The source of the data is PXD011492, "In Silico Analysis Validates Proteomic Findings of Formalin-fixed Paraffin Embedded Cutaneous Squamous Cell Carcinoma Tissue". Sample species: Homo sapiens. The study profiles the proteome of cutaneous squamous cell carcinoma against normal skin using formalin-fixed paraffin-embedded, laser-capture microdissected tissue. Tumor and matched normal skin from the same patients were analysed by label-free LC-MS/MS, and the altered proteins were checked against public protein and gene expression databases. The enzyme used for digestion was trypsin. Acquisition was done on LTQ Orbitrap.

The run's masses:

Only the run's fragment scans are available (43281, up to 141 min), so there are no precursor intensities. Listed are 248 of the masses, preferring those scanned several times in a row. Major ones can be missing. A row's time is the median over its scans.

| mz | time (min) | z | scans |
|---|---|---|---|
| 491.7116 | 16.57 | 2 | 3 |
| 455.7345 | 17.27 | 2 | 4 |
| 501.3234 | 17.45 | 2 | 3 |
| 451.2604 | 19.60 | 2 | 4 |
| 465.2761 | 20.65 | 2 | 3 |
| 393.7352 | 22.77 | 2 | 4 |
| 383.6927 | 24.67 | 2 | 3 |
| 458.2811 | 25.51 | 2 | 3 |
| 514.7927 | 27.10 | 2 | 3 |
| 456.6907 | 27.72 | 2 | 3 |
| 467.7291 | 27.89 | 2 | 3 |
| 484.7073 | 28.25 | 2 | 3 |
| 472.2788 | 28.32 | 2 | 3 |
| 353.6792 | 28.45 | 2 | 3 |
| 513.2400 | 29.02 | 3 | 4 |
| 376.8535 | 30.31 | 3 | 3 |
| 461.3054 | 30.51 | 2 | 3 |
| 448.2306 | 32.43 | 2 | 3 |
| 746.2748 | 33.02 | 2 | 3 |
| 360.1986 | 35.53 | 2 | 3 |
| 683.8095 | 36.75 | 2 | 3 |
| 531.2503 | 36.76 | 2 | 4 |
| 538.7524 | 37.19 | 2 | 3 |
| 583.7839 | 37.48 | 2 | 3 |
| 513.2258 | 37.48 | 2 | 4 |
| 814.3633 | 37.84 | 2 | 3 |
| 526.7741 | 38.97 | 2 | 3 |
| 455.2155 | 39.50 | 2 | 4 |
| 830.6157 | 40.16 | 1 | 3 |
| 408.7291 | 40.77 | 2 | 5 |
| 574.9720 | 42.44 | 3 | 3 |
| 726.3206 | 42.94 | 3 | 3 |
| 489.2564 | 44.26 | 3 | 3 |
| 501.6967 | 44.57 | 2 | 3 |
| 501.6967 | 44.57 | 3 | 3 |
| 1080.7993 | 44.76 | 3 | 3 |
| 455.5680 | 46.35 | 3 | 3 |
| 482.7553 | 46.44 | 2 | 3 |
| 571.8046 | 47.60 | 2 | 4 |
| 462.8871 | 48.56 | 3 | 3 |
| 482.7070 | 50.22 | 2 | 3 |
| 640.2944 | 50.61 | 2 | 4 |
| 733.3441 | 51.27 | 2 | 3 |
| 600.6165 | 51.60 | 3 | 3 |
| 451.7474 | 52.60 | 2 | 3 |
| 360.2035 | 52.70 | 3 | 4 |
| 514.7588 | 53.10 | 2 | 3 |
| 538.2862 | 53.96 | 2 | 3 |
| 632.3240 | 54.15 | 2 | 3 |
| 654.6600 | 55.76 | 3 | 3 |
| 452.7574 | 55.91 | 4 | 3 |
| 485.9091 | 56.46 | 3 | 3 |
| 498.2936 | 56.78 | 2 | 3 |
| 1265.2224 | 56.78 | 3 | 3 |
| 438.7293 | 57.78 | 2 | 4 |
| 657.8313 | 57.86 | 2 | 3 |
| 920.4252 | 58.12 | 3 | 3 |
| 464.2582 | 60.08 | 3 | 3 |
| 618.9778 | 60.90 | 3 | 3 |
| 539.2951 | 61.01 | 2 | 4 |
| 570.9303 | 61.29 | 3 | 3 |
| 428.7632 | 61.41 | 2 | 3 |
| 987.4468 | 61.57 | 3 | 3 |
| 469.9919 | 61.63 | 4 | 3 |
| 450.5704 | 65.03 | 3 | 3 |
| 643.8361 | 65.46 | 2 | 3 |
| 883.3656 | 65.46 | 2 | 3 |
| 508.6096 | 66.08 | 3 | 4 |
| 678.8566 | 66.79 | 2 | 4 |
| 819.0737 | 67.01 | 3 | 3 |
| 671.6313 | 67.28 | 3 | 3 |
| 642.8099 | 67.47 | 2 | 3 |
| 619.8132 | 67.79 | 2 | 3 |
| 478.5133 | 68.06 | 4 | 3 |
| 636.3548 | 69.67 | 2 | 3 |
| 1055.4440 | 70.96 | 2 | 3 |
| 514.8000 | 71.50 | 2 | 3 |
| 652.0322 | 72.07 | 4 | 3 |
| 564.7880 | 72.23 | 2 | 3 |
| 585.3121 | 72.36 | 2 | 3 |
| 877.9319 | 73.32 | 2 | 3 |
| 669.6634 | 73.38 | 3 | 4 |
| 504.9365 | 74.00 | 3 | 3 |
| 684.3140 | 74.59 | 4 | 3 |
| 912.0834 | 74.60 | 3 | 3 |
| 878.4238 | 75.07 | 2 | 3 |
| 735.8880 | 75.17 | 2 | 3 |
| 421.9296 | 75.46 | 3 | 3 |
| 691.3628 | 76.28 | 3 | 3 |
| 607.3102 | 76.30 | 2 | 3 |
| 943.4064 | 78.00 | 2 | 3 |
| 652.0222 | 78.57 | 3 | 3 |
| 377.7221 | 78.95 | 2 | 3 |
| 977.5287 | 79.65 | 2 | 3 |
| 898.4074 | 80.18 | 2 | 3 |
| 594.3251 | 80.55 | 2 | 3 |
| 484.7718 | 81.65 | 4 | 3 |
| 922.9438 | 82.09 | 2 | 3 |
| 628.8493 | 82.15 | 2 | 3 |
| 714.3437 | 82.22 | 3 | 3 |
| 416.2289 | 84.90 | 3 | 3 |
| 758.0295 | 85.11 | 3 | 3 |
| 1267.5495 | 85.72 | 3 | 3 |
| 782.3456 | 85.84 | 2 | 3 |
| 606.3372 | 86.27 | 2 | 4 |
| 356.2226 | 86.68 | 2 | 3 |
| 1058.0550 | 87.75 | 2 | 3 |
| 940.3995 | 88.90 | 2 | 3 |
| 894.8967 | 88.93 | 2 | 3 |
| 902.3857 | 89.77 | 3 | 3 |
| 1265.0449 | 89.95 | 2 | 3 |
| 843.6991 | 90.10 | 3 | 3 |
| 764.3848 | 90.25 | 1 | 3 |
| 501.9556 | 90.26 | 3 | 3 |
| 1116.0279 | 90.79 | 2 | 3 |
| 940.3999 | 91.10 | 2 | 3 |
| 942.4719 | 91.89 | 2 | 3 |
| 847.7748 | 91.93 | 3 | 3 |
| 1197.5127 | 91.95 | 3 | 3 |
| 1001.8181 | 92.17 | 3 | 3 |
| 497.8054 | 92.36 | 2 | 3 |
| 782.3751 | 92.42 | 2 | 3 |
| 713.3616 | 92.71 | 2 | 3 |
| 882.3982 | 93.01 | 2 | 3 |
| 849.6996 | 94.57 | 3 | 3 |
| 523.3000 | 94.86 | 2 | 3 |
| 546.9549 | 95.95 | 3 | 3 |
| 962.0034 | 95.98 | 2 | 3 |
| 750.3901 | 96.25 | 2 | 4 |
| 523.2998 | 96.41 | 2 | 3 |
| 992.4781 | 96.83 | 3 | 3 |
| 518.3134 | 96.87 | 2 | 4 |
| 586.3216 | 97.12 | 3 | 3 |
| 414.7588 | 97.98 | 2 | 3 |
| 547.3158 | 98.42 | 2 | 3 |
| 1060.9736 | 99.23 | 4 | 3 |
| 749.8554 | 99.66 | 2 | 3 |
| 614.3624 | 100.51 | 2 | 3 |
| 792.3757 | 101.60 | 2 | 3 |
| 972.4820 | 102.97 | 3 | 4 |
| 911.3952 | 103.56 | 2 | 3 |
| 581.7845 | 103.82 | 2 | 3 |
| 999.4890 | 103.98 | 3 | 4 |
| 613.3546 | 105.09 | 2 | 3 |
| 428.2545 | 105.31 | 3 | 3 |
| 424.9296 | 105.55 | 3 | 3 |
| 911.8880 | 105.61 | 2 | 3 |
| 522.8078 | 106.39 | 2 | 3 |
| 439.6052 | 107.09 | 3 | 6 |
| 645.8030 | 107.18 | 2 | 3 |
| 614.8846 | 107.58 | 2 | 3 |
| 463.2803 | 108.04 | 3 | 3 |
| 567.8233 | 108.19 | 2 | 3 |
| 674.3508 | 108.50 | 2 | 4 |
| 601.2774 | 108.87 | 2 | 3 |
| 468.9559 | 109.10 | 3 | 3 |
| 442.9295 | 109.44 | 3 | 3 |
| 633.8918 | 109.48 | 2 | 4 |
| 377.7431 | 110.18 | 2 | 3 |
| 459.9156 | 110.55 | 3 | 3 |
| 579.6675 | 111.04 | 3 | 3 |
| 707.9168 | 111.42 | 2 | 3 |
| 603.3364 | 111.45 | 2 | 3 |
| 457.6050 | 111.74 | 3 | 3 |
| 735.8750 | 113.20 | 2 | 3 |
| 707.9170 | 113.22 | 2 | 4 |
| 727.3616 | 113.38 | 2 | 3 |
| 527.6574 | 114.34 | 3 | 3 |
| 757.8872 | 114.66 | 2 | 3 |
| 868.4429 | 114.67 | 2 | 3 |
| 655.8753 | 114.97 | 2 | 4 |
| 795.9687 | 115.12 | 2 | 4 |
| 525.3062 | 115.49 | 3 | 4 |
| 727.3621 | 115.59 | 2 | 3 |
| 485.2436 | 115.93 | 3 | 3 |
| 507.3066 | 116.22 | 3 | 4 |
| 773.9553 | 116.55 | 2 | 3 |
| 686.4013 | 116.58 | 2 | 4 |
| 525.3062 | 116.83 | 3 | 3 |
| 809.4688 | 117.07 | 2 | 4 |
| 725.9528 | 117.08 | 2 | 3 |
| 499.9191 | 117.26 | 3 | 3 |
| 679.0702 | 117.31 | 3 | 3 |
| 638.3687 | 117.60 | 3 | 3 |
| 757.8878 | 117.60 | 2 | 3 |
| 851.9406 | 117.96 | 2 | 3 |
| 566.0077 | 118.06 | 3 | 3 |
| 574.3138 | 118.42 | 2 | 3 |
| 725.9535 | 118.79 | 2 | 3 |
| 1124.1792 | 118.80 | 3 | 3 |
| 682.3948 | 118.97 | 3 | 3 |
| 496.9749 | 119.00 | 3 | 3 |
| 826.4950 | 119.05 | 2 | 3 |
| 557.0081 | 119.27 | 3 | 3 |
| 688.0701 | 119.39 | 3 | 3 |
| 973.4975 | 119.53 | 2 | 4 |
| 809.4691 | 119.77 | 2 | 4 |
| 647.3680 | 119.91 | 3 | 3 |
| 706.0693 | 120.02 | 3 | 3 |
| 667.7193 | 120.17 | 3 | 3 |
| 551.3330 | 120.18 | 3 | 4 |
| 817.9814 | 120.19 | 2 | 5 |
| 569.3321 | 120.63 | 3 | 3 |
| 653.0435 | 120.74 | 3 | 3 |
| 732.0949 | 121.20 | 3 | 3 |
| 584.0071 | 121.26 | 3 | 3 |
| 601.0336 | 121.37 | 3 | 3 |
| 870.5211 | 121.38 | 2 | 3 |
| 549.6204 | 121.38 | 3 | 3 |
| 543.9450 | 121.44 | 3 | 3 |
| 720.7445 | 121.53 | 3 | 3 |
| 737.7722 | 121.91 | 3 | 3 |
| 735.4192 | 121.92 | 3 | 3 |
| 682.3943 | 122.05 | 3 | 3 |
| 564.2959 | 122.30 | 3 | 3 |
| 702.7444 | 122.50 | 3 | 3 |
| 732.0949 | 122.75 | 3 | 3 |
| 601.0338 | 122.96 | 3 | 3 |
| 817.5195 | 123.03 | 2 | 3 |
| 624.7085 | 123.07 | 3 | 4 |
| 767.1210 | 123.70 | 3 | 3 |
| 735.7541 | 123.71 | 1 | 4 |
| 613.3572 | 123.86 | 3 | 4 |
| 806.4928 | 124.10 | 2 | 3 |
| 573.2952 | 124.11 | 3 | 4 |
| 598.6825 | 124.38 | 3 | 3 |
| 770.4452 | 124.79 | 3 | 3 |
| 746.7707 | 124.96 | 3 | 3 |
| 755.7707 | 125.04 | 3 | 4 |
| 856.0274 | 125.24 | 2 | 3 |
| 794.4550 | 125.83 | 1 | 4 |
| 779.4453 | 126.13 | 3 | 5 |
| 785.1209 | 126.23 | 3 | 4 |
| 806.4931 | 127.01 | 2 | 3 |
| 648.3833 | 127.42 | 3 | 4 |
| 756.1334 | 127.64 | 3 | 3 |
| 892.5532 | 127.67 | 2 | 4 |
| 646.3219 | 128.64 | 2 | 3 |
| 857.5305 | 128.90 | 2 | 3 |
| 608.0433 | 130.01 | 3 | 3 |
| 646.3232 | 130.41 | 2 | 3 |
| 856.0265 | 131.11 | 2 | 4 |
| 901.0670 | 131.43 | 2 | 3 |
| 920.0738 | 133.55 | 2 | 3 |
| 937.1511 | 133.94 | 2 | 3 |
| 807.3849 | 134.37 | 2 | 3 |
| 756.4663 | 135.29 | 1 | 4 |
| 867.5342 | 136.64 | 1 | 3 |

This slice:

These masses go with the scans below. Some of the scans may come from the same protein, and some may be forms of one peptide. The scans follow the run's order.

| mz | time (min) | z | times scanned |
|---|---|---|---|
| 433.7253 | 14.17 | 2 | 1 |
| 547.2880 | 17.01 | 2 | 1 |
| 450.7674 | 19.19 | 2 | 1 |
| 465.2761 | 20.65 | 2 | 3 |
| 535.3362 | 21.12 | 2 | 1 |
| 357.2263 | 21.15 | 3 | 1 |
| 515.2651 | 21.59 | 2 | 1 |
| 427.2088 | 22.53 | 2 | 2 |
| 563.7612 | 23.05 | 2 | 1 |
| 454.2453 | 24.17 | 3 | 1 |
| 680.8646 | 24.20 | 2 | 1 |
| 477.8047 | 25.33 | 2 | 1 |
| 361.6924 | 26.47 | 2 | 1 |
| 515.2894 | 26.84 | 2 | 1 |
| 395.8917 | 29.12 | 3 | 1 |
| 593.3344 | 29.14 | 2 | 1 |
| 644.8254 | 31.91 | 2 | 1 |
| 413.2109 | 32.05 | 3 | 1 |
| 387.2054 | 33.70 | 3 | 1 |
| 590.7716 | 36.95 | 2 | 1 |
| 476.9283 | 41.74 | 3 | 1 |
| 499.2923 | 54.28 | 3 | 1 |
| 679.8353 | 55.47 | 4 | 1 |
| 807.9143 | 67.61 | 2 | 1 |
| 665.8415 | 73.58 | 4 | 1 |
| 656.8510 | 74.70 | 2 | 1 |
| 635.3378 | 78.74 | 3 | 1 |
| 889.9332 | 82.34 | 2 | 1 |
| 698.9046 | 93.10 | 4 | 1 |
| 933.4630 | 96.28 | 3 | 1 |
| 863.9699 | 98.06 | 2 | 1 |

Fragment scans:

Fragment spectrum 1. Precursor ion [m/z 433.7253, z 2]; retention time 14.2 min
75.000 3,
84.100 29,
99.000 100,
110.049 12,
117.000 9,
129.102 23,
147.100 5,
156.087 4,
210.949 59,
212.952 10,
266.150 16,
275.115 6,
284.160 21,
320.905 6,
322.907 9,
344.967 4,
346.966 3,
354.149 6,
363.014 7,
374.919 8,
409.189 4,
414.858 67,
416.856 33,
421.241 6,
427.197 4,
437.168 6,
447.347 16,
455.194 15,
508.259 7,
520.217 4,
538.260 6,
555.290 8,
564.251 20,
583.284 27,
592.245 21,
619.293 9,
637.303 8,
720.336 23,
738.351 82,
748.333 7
Marked peaks:
mz,ion
129.102,y1-H2O
508.259,y4
555.290,a5
583.284,b5
619.293,y5-H2O
637.303,y5
720.336,b6
738.351,y6
Top candidate: KTESHHK
Certainty: confident
Runners-up: n/a
From: Histone H2A type 1-C (H2AC6, Q93077) (or a close relative)

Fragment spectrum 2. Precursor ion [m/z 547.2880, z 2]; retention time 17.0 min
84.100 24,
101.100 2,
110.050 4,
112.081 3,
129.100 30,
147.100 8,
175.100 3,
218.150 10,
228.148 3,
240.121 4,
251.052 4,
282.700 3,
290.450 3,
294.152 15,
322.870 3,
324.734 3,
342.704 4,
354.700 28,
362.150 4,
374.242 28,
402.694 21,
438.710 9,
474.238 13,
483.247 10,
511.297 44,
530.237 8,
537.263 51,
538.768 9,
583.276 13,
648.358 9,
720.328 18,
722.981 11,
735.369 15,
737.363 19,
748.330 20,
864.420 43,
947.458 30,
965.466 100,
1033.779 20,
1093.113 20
Relative to scan 1, this peptide measures about 227.13 Da heavier. The peaks in common include scan 1's b5. Moved by the same mass: that scan's b6 to 947.458 (b8 here), y5 to 864.420 (y7 here), y6 to 965.466 (y8 here).
Marked peaks:
mz,ion
218.150,y2
374.242,y3
474.238,b8++
483.247,y8++
511.297,y4
538.768,precursor-NH3++
583.276,b5
648.358,y5
864.420,y7
947.458,b8
965.466,y8
Top candidate: KTESHHK(+27.99)AK
Certainty: probable
Runners-up: n/a
From: Histone H2A type 1-C (H2AC6, Q93077) (or a close relative)

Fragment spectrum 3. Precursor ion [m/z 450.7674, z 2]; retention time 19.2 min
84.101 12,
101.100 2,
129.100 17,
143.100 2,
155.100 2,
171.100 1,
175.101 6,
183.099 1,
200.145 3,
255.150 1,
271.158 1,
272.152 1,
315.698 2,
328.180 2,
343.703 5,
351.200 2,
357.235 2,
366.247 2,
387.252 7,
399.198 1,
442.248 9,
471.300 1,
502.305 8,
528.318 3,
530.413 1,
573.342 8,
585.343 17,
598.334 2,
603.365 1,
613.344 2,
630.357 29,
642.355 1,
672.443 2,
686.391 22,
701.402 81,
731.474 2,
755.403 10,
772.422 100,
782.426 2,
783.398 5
Marked peaks:
mz,ion
255.150,b7-H2O++
351.200,y8++
442.248,precursor-NH3++
502.305,y5
573.342,y6
598.334,b8
613.344,y7-NH3
630.357,y7
701.402,y8
755.403,y9-NH3
772.422,y9
Top candidate: KAAGAGAAKR
Certainty: confident
Runners-up: n/a
From: Histone H1.5 (H1-5, P16401)

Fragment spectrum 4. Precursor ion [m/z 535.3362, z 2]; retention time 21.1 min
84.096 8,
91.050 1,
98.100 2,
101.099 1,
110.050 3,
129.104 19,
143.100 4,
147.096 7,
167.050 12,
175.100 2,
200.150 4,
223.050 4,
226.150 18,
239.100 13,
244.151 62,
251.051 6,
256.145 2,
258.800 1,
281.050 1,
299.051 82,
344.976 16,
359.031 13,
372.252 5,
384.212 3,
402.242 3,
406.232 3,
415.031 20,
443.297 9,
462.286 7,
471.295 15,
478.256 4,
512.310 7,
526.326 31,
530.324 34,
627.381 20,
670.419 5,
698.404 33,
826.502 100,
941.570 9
Marked peaks:
mz,ion
443.297,b4
462.286,b9++
471.295,y9++
512.310,b5-H2O
526.326,precursor-H2O++
530.324,b5
627.381,b6
826.502,b8
941.570,y9
Top candidate: KATK(+14.02)SPAKPK
Certainty: probable
Runners-up: n/a
From: Histone H1.5 (H1-5, P16401)

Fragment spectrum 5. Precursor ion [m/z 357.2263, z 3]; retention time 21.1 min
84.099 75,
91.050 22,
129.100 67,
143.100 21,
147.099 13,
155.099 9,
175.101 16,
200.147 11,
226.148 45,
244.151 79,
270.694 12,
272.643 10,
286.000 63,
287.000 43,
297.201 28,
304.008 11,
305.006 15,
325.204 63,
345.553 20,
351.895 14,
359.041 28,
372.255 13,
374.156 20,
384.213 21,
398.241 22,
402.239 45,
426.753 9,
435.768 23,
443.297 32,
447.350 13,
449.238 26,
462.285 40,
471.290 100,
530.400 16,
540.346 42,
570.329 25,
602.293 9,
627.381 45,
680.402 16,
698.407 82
The same neutral mass as scan 4, in a different charge state and at about the same time. The peaks in common include that scan's b4, b6, b9++ and y9++.
Marked peaks:
mz,ion
129.100,y1-H2O
372.255,y3
435.768,y8++
443.297,b4
462.285,b9++
471.290,y9++
540.346,y5
627.381,b6
680.402,b7-H2O
698.407,b7
Top candidate: KATK(+14.02)SPAKPK
Certainty: probable
Runners-up: n/a
From: Histone H1.5 (H1-5, P16401)

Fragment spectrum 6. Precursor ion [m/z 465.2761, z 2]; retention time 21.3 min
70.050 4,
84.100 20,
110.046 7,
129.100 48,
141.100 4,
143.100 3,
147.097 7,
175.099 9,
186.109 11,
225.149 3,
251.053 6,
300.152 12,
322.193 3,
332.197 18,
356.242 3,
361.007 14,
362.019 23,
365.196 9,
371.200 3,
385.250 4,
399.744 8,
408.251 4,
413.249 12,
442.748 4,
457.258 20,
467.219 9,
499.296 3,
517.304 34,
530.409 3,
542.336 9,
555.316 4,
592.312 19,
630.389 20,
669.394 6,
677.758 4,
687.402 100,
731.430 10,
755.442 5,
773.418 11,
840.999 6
Marked peaks:
mz,ion
129.100,y1-H2O
332.197,y4
385.250,a5
399.744,y9-NH3++
408.251,y9++
413.249,b5
517.304,y6
630.389,y7
687.402,y8
Top candidate: GGKGLGKGGAK
Certainty: confident
Runners-up: n/a
From: Histone H4 (H4C1, P62805)

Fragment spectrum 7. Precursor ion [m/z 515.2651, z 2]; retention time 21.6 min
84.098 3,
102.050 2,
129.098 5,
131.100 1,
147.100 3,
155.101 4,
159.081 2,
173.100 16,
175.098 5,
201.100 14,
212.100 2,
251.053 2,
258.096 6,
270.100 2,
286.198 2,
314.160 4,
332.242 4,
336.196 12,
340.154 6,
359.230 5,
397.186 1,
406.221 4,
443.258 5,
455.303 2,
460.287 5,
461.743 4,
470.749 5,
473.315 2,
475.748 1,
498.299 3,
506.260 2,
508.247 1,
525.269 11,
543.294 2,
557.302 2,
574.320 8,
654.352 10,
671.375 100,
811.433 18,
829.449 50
Marked peaks:
mz,ion
212.100,int(PN)
336.196,y6++
406.221,y8-H2O++
443.258,y4-NH3
460.287,y4
470.749,y9-H2O++
506.260,precursor-H2O++
557.302,y5-NH3
574.320,y5
654.352,y6-NH3
671.375,y6
811.433,y8-H2O
829.449,y8
Top candidate: AEGTPNQGKK
Certainty: probable
Runners-up: n/a
From: Ribosome-binding protein 1 (RRBP1, Q9P2E9)

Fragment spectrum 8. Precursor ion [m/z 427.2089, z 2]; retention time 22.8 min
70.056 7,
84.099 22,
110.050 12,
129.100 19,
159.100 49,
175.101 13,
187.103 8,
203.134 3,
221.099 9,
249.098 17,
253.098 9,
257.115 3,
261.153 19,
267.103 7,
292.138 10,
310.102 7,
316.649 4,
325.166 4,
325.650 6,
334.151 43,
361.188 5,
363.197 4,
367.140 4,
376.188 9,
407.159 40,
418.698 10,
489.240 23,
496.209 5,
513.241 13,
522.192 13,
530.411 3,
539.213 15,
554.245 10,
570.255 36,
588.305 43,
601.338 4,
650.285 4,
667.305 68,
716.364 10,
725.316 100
Marked peaks:
mz,ion
129.100,y1-H2O
187.103,b2
261.153,y2
292.138,int(PGH)
325.650,y6-NH3++
376.188,y3
418.698,precursor-NH3++
496.209,y4-NH3
513.241,y4
570.255,y5
650.285,y6-NH3
667.305,y6
Top candidate: SVPGHDNK
Certainty: confident
Runners-up: n/a
From: Interleukin-18 (IL18, Q14116)

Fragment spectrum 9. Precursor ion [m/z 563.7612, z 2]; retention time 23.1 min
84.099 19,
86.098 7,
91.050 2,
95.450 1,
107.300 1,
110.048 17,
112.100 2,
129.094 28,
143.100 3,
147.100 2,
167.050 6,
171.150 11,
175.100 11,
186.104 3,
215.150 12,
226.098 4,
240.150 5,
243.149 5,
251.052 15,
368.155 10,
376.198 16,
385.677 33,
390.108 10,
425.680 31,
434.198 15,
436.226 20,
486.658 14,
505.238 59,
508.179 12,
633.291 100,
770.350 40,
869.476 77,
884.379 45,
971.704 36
Marked peaks:
mz,ion
86.098,immonium L/I
376.198,y3
385.677,y6++
505.238,y4
633.291,y5
770.350,y6
884.379,y7
Top candidate: LENHQENSR
Certainty: confident
Runners-up: n/a
From: Cell growth-regulating nucleolar protein (LYAR, Q9NX58)

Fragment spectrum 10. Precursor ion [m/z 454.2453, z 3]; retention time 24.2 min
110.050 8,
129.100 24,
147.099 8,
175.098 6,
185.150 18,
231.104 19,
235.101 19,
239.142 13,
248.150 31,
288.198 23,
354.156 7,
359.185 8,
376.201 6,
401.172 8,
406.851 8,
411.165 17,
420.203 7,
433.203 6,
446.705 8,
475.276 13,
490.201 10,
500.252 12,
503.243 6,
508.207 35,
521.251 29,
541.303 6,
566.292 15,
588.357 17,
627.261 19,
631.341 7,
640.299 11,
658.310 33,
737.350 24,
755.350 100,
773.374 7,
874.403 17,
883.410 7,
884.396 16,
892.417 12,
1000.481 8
Marked peaks:
mz,ion
411.165,int(HTGD)
420.203,y4
503.243,y5-H2O
521.251,y5
588.357,b5-H2O
640.299,y6-H2O
658.310,y6
737.350,y7-H2O
874.403,y8-H2O
892.417,y8
Top candidate: IVQKHPHTGDTK
Certainty: probable
Runners-up: n/a
From: Death-associated protein 1 (DAP, P51397)

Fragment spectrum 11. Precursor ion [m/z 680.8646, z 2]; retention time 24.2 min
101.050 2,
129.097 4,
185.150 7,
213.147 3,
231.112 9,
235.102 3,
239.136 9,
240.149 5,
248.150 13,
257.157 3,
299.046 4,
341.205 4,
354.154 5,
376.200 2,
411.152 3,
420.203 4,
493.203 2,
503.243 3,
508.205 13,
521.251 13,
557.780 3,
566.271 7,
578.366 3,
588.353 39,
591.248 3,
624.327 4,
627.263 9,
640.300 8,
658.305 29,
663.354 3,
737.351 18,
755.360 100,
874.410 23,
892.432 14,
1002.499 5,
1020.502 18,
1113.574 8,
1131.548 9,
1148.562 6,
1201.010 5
The same neutral mass as scan 10, in a different charge state and at about the same time. Shared peaks include that scan's y4, y5, y6 and y8.
Marked peaks:
mz,ion
257.157,int(QK)
420.203,y4
503.243,y5-H2O
521.251,y5
566.271,y10-NH3++
588.353,b5-H2O
624.327,y11++
640.300,y6-H2O
658.305,y6
737.351,y7-H2O
755.360,y7
874.410,y8-H2O
892.432,y8
1002.499,y9-H2O
1020.502,y9
1113.574,b10
1131.548,y10-NH3
1148.562,y10
Top candidate: IVQKHPHTGDTK
Certainty: confident
Runners-up: n/a
From: Death-associated protein 1 (DAP, P51397)

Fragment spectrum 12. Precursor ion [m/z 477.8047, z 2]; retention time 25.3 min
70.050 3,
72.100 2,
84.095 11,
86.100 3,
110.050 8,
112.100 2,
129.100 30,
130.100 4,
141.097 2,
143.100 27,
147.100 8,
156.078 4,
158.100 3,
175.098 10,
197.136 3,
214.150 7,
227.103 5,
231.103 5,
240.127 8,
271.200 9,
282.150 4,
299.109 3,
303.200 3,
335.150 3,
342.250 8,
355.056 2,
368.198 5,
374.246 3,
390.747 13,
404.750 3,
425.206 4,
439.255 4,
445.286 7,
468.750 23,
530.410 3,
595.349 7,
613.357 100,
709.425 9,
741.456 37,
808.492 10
Marked peaks:
mz,ion
129.100,y1-H2O
214.150,b2
303.200,y3
342.250,b3
404.750,b9++
613.357,y7
709.425,b8
741.456,y8
808.492,b9
Top candidate: AK(+14.02)KPAAAGVK
Certainty: probable
Runners-up: n/a
From: Histone H1.5 (H1-5, P16401)

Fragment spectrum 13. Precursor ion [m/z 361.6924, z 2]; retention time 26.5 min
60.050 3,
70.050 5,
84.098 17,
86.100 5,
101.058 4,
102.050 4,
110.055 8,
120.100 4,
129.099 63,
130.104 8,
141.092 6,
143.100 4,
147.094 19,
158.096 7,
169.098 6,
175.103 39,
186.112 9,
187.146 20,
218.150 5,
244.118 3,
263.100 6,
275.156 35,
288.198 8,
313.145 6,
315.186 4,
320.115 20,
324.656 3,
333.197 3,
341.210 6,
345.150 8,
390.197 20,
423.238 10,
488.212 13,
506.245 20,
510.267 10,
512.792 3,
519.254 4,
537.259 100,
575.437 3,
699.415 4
Marked peaks:
mz,ion
169.098,b2-NH3
218.150,y2
244.118,b5-H2O++
315.186,b3-H2O
333.197,b3
390.197,y4
488.212,b5-NH3
519.254,y5-H2O
537.259,y5
Top candidate: GKFDGAK
Certainty: likely
Runners-up: n/a
From: High mobility group protein B3 (HMGB3, O15347), if the peptide is right

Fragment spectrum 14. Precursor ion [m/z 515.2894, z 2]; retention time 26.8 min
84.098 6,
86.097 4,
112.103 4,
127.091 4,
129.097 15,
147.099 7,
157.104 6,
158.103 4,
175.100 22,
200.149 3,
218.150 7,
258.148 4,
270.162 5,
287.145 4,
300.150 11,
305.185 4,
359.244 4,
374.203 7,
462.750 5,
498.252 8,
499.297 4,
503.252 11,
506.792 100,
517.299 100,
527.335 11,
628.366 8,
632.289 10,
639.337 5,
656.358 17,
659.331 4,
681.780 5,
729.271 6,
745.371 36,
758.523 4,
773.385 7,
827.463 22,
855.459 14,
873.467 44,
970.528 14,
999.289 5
Marked peaks:
mz,ion
86.097,immonium L/I
374.203,y3
503.252,y4
527.335,b4
628.366,a5
632.289,y5
639.337,b5-NH3
656.358,b5
745.371,y6
827.463,a7
855.459,b7
873.467,y7
Top candidate: RKLEEQAR
Certainty: confident
Runners-up: n/a
From: Src substrate cortactin (CTTN, Q14247)

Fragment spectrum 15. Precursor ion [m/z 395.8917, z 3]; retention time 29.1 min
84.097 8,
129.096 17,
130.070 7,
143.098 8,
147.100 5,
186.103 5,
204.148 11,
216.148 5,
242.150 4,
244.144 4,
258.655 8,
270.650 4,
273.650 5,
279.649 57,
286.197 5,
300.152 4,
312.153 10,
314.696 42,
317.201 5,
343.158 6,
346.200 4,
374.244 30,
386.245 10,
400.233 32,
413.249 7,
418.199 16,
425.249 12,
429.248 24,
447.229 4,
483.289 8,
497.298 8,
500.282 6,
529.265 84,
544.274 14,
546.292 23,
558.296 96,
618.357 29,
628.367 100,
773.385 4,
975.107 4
Marked peaks:
mz,ion
216.148,a2
244.144,b2
270.650,b5-H2O++
279.649,b5++
314.696,y5++
400.233,b7++
558.296,b5
628.367,y5
Top candidate: SRISNLKDPR
Certainty: unlikely
Runners-up: n/a
From: Transcription elongation factor A protein 3 (TCEA3, O75764), if the peptide is right

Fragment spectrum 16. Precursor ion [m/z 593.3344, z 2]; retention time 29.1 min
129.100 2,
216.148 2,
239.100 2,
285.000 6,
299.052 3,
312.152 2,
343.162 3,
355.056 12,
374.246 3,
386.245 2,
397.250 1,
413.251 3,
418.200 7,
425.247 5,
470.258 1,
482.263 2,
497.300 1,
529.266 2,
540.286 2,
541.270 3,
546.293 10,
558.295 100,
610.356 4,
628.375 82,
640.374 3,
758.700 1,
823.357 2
Marked peaks: none
Top candidate: no peptide assigned

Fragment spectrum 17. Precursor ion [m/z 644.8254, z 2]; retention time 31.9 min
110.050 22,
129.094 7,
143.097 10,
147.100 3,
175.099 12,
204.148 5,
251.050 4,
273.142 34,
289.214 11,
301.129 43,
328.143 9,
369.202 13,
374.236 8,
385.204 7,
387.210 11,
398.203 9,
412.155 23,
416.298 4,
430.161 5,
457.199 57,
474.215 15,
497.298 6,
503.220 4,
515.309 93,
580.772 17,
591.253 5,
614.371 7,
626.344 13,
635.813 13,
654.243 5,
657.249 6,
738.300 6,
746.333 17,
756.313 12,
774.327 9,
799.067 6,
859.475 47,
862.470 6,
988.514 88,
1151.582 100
Marked peaks:
mz,ion
289.214,y2
301.129,b2
385.204,int(STVP)
412.155,b3-H2O
430.161,b3
497.298,y4-H2O
515.309,y4
614.371,y5
635.813,precursor-H2O++
657.249,b6-H2O
746.333,a7
756.313,b7-H2O
774.327,b7
859.475,y8
988.514,y9
1151.582,y10
Top candidate: HYEGSTVPEK(+14.02)K
Certainty: unlikely
Runners-up: n/a
From: Haptoglobin (HP, P00738), if the peptide is right

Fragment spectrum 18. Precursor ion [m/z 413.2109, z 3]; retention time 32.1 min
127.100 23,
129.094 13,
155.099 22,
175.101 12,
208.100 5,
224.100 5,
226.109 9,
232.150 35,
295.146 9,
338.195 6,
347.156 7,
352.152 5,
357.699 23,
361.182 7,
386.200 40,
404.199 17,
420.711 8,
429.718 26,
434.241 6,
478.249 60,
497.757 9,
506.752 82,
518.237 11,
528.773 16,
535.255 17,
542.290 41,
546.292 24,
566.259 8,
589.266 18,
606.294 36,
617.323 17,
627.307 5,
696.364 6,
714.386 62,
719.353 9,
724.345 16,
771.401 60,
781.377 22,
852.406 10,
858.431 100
Marked peaks: none
Top candidate: no peptide assigned

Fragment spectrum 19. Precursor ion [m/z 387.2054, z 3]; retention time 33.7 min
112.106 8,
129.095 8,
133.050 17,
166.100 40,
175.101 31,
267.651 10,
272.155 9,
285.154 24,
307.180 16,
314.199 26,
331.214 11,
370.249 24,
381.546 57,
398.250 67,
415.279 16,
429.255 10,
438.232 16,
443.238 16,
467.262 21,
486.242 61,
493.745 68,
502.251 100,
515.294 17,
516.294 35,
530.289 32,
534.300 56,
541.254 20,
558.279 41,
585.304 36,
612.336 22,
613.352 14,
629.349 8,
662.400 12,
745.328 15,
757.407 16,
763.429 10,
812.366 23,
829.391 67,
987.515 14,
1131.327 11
Marked peaks:
mz,ion
314.199,y2-NH3
331.214,y2
370.249,a3
398.250,b3
438.232,y7++
486.242,y4-NH3
493.745,y8-NH3++
502.251,y8++
541.254,b4-NH3
558.279,b4
585.304,y5-NH3
745.328,y6-NH3
812.366,b7-NH3
829.391,b7
Top candidate: RQIC(+57.02)VGDRR
Certainty: confident
Runners-up: n/a
From: Cathepsin G (CTSG, P08311)

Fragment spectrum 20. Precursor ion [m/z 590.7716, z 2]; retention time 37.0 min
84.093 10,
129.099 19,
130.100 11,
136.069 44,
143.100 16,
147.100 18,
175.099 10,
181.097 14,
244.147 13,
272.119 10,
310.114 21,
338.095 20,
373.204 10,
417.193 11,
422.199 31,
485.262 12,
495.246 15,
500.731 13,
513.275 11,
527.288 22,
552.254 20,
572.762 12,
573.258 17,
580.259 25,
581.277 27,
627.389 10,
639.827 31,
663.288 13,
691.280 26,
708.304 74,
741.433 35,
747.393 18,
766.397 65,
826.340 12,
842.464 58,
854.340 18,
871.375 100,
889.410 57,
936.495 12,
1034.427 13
Marked peaks:
mz,ion
417.193,int(C(+57.02)K(+14.02)N)
500.731,y7-NH3++
580.259,int(C(+57.02)K(+14.02)NY)
691.280,b5-NH3
708.304,b5
854.340,b6-NH3
871.375,b6
889.410,y6
1034.427,b7
Top candidate: YQC(+57.02)K(+14.02)NYYK
Certainty: probable
Runners-up: n/a
From: Haptoglobin (HP, P00738)

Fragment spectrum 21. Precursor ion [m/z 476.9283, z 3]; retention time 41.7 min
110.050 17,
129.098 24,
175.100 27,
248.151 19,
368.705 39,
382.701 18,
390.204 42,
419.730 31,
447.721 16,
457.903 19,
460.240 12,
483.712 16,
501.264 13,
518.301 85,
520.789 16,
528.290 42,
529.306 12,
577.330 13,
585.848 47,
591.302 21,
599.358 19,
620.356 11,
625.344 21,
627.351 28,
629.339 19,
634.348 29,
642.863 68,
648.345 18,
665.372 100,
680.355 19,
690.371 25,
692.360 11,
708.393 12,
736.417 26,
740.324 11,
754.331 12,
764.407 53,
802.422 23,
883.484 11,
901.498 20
Marked peaks:
mz,ion
390.204,y3
518.301,y4
520.789,y8-NH3++
528.290,b5
529.306,y8++
577.330,y9-NH3++
585.848,y9++
599.358,a6
627.351,b6
634.348,y10-NH3++
642.863,y10++
648.345,y5-NH3
665.372,y5
736.417,a7
764.407,b7
802.422,y6
883.484,y7-H2O
901.498,y7
Top candidate: GSNLRVHFKNTR
Certainty: confident
Runners-up: n/a
From: Large ribosomal subunit protein uL22 (RPL17, P18621)

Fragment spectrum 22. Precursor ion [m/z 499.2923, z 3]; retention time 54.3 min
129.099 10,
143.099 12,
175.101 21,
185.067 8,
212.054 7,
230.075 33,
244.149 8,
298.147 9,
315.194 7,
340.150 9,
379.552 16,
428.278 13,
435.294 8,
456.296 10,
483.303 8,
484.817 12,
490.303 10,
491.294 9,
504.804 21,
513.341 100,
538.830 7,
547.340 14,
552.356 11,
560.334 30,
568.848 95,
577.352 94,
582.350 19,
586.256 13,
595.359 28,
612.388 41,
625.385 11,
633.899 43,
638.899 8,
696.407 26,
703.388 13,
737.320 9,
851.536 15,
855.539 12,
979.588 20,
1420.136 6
Marked peaks:
mz,ion
230.075,b2
428.278,y7++
484.817,y8++
568.848,y10-NH3++
577.352,y10++
595.359,y5-NH3
612.388,y5
625.385,y11-NH3++
633.899,y11++
855.539,y7
Top candidate: DNIQGITK(+14.02)PAIRR
Certainty: probable
Runners-up: n/a
From: Histone H4 (H4C1, P62805)

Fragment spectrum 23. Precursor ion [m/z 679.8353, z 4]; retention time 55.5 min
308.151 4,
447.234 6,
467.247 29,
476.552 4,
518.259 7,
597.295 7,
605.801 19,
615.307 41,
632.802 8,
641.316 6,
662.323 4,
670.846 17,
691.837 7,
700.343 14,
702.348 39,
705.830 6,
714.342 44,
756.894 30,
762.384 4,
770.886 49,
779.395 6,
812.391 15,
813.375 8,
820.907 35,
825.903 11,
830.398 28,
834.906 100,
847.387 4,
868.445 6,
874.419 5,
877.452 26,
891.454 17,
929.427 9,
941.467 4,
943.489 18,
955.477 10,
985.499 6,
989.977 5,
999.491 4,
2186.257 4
Marked peaks:
mz,ion
447.234,y4
518.259,y5
597.295,y6-H2O
615.307,y6
702.348,y7
812.391,y8-H2O
813.375,y8-NH3
830.398,y8
943.489,y9
999.491,b16-NH3++
Top candidate: (+57.02)-ESRPHSRPYMAYLQIQSPAGQSR
Certainty: unlikely
Runners-up: ESRPH(+57.02)SRPYMAYLQIQSPAGQSR - unlikely
The peaks do not settle the modification site.
From: Cathepsin G (CTSG, P08311), if the peptide is right

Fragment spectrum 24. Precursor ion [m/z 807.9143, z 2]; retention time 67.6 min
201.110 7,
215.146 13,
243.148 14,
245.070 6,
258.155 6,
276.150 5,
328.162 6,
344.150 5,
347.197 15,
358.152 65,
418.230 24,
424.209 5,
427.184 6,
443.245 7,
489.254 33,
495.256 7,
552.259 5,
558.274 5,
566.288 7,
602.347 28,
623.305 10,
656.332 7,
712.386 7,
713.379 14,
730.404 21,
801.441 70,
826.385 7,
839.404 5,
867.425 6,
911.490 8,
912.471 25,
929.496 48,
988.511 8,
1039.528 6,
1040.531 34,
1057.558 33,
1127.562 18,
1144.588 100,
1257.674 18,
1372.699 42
Marked peaks:
mz,ion
276.150,y2
328.162,int(QQA)
418.230,y4
558.274,b5
602.347,y6
713.379,y7-NH3
730.404,y7
801.441,y8
911.490,y9-H2O
912.471,y9-NH3
929.496,y9
1040.531,y10-NH3
1057.558,y10
1127.562,y11-NH3
1144.588,y11
1257.674,y12
1372.699,y13
Top candidate: IEDLSQQAQLAAAEK
Certainty: confident
Runners-up: n/a
From: Nascent polypeptide-associated complex subunit alpha (NACA, Q13765)

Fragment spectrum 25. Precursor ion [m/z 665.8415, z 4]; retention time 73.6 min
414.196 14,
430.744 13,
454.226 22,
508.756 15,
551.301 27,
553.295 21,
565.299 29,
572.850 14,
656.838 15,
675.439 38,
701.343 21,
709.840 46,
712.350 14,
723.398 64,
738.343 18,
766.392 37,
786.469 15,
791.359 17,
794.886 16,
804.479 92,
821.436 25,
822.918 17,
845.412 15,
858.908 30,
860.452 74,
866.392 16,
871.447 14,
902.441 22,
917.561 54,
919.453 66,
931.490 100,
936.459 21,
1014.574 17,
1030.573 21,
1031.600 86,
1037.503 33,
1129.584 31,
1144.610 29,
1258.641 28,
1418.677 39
Marked peaks:
mz,ion
454.226,y4
508.756,b11++
553.295,y5
565.299,b12++
701.343,b7-NH3
709.840,y13++
723.398,y7
766.392,y14++
822.918,y15++
845.412,b9-NH3
860.452,y8
871.447,y16++
902.441,b10-NH3
919.453,b10
931.490,y9
1030.573,y10
1129.584,b12
1144.610,y11
1258.641,y12
1418.677,y13
Top candidate: KAAFKGDSGGPLLC(+57.02)NNVAHGIVSYGK
Certainty: probable
Runners-up: n/a
From: Cathepsin G (CTSG, P08311)

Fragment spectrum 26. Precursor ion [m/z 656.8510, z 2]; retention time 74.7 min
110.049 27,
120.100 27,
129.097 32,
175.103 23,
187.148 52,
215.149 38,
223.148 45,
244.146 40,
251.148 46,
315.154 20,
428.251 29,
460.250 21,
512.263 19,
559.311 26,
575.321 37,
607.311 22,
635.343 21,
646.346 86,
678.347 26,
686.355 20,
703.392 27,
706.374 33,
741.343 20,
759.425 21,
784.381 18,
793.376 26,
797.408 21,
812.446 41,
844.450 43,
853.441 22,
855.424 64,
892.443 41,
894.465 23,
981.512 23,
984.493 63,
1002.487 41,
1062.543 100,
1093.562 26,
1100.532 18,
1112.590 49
Marked peaks:
mz,ion
223.148,a2
251.148,b2
460.250,y4
607.311,y5
635.343,b6
678.347,y6
706.374,b7
793.376,y7
853.441,b8
892.443,y8
981.512,b9
1062.543,y10
Top candidate: HLGIVDAFQQGK
Certainty: confident
Runners-up: n/a
From: Serpin B9 (SERPINB9, P50453)

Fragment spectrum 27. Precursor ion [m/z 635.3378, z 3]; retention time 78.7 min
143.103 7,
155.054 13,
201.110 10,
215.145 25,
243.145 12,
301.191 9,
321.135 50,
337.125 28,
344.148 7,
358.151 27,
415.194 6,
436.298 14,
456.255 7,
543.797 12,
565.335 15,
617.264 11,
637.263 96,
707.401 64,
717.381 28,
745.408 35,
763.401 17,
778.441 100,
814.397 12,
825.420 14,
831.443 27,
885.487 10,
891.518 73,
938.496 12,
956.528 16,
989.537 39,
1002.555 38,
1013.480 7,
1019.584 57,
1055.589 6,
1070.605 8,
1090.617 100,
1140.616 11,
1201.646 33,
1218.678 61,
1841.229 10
Relative to scan 24, this peptide measures about 289.18 Da heavier. Moved by the same mass: that scan's y2 to 565.335 (y4 here), y4 to 707.401 (y6 here), y6 to 891.518 (y8 here), y7 to 1019.584 (y9 here), y8 to 1090.617 (y10 here).
Marked peaks:
mz,ion
415.194,int(SQQA)
436.298,y3
565.335,y4
707.401,y6
717.381,y13++
778.441,y7
814.397,b7
831.443,y15++
891.518,y8
1002.555,y9-NH3
1013.480,b9
1019.584,y9
1090.617,y10
1201.646,y11-NH3
1218.678,y11
Top candidate: IEDLSQQAQLAAAEK(+14.02)FK
Certainty: likely
Runners-up: IEDLSQQAQLAAAEKFK(+14.02) - unlikely
The peaks do not settle the modification site.
From: Nascent polypeptide-associated complex subunit alpha (NACA, Q13765)

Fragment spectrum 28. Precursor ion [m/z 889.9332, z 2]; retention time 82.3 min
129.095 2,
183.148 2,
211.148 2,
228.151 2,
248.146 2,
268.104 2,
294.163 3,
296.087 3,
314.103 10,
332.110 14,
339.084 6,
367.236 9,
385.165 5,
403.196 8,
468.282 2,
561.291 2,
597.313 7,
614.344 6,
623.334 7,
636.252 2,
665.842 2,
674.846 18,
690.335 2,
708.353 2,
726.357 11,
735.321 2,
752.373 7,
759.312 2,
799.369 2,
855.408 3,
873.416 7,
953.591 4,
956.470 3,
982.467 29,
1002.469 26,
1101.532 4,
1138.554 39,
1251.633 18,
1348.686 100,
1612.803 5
Marked peaks:
mz,ion
332.110,b3
623.334,y5
665.842,y11-H2O++
674.846,y11++
726.357,int(PLK(+27.99)TEE)
752.373,y6
982.467,y8
1138.554,y9
1251.633,y10
1348.686,y11
Top candidate: ESDVPLK(+27.99)TEEFEVTK
Certainty: probable
Runners-up: n/a
From: Myeloid-derived growth factor (MYDGF, Q969H8)

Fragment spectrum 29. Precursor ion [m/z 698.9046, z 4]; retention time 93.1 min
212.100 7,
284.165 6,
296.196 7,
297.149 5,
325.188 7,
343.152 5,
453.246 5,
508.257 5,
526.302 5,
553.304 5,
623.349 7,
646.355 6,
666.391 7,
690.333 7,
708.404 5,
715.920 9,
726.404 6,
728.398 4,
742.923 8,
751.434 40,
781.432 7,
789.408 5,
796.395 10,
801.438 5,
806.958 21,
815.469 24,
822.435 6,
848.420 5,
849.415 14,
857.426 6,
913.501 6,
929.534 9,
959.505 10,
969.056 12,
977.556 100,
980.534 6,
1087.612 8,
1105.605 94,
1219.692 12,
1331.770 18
Marked peaks:
mz,ion
212.100,int(PN)
284.165,y2
296.196,b3-H2O
508.257,y4
553.304,y9++
623.349,int(PNIQAV)
666.391,y11++
708.404,b8-H2O
715.920,y12++
726.404,b8
742.923,y13-NH3++
751.434,y13++
806.958,y14-NH3++
815.469,y14++
848.420,y7-H2O
849.415,y7-NH3
977.556,y17++
1105.605,y9
1331.770,y11
Top candidate: VTIAQGGVLPNIQAVLLPK(+14.02)KTESHHK
Certainty: unlikely
Runners-up: VTIAQGGVLPNIQAVLLPKK(+14.02)TESHHK - unlikely
The peaks do not settle the modification site.
From: Histone H2A type 1-C (H2AC6, Q93077) (or a close relative), if the peptide is right

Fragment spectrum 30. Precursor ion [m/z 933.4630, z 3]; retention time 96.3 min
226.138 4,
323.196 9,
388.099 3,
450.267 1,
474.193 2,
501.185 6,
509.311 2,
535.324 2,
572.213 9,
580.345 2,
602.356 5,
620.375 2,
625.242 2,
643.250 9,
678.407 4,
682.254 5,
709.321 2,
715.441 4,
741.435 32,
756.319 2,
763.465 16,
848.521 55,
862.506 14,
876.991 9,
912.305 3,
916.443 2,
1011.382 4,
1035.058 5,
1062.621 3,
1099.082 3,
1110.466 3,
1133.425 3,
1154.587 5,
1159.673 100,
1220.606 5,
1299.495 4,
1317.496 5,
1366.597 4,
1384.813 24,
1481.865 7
Marked peaks:
mz,ion
580.345,y11++
602.356,y6
620.375,int(PPKPTV)
715.441,y7
741.435,y14++
756.319,b13++
862.506,y8
876.991,y17++
1062.621,y10
1099.082,y20++
1133.425,b9
1154.587,y21-NH3++
1159.673,y11
1220.606,y22++
1299.495,b11-H2O
1317.496,b11
1384.813,y13
1481.865,y14
Top candidate: DKDDQEWESPSPPKPTVFISGVIAR
Certainty: confident
Runners-up: n/a
From: Death-associated protein 1 (DAP, P51397)

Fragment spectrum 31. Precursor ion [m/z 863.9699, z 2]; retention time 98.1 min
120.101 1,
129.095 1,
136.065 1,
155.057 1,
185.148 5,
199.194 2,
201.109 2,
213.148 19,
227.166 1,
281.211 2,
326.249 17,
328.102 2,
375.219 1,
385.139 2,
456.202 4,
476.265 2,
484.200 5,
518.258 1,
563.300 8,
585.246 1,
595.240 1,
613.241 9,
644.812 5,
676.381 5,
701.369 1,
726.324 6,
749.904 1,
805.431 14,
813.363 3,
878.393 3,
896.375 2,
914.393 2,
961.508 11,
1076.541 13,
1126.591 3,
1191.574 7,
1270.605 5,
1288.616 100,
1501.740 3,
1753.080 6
Marked peaks:
mz,ion
326.249,b3
375.219,y3
476.265,y4
484.200,int(PDDGV)
563.300,y5
613.241,int(PDDGVE)
644.812,y12++
676.381,y6
701.369,y13++
805.431,y7
961.508,y9
1076.541,y10
1191.574,y11
1270.605,y12-H2O
1288.616,y12
Top candidate: LVLLPDDGVELSTVEK
Certainty: confident
Runners-up: n/a
From: Serpin B9 (SERPINB9, P50453)

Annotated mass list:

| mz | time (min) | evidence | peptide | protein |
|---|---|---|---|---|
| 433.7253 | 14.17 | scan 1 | KTESHHK | H2AC6 (or a close relative) |
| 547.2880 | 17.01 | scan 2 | KTESHHK(+27.99)AK | H2AC6 (or a close relative) |
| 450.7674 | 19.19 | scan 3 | KAAGAGAAKR | H1-5 |
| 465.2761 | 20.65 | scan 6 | GGKGLGKGGAK | H4C1 |
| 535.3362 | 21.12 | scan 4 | KATK(+14.02)SPAKPK | H1-5 |
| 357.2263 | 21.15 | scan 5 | KATK(+14.02)SPAKPK | H1-5 |
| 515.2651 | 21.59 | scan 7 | AEGTPNQGKK | RRBP1 |
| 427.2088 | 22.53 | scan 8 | SVPGHDNK | IL18 |
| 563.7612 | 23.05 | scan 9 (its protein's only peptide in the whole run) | LENHQENSR | LYAR (rests on one peptide) |
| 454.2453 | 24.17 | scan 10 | IVQKHPHTGDTK | DAP |
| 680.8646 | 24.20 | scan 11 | IVQKHPHTGDTK | DAP |
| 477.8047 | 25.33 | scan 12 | AK(+14.02)KPAAAGVK | H1-5 |
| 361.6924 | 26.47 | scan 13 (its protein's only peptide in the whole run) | GKFDGAK (uncertain) | HMGB3, if the peptide is right (rests on one peptide) |
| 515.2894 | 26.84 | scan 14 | RKLEEQAR | CTTN |
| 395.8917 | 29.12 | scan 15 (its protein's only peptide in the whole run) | SRISNLKDPR (only a guess) | TCEA3, if the peptide is right (rests on one peptide) |
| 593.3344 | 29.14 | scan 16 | unlabelled | - |
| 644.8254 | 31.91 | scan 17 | HYEGSTVPEK(+14.02)K (only a guess) | HP, if the peptide is right |
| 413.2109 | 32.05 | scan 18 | unlabelled | - |
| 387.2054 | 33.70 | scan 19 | RQIC(+57.02)VGDRR | CTSG |
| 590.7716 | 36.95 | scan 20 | YQC(+57.02)K(+14.02)NYYK | HP |
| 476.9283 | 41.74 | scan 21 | GSNLRVHFKNTR | RPL17 |
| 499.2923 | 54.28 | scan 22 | DNIQGITK(+14.02)PAIRR | H4C1 |
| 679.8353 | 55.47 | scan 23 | (+57.02)-ESRPHSRPYMAYLQIQSPAGQSR (only a guess) | CTSG, if the peptide is right |
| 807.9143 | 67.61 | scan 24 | IEDLSQQAQLAAAEK | NACA |
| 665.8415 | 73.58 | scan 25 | KAAFKGDSGGPLLC(+57.02)NNVAHGIVSYGK | CTSG |
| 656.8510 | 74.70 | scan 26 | HLGIVDAFQQGK | SERPINB9 |
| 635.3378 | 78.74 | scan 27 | IEDLSQQAQLAAAEK(+14.02)FK (site uncertain) | NACA |
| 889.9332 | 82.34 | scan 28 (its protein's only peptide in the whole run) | ESDVPLK(+27.99)TEEFEVTK | MYDGF (rests on one peptide) |
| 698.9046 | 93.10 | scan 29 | VTIAQGGVLPNIQAVLLPK(+14.02)KTESHHK (only a guess) | H2AC6 (or a close relative), if the peptide is right |
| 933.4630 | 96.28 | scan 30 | DKDDQEWESPSPPKPTVFISGVIAR | DAP |
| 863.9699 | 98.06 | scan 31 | LVLLPDDGVELSTVEK | SERPINB9 |

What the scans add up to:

- Scans 1 and 2: 2 peptides of Histone H2A type 1-C (H2AC6, Q93077). These scans cover residues 120-128 of its 130 residues. Each could also come from a close relative. Scan 29 may belong here too.
- Scans 3, 4, 5 and 12: 3 peptides of Histone H1.5 (H1-5, P16401). These scans cover residues 27-36, 159-168 and 185-194 of its 226 residues.
- Scans 6 and 22: 2 peptides of Histone H4 (H4C1, P62805). These scans cover residues 7-17 and 25-37 of its 103 residues.
- Scans 10, 11 and 30: 2 peptides of Death-associated protein 1 (DAP, P51397). These scans cover residues 26-37 and 41-65 of its 102 residues.
- Scans 19 and 25: 2 peptides of Cathepsin G (CTSG, P08311). These scans cover residues 183-191 and 194-219 of its 255 residues. Scan 23 may belong here too.
- Scans 24 and 27: 2 peptides of Nascent polypeptide-associated complex subunit alpha (NACA, Q13765). These scans cover residues 128-144 of its 215 residues.
- Scans 26 and 31: 2 peptides of Serpin B9 (SERPINB9, P50453). These scans cover residues 229-244 and 286-297 of its 376 residues.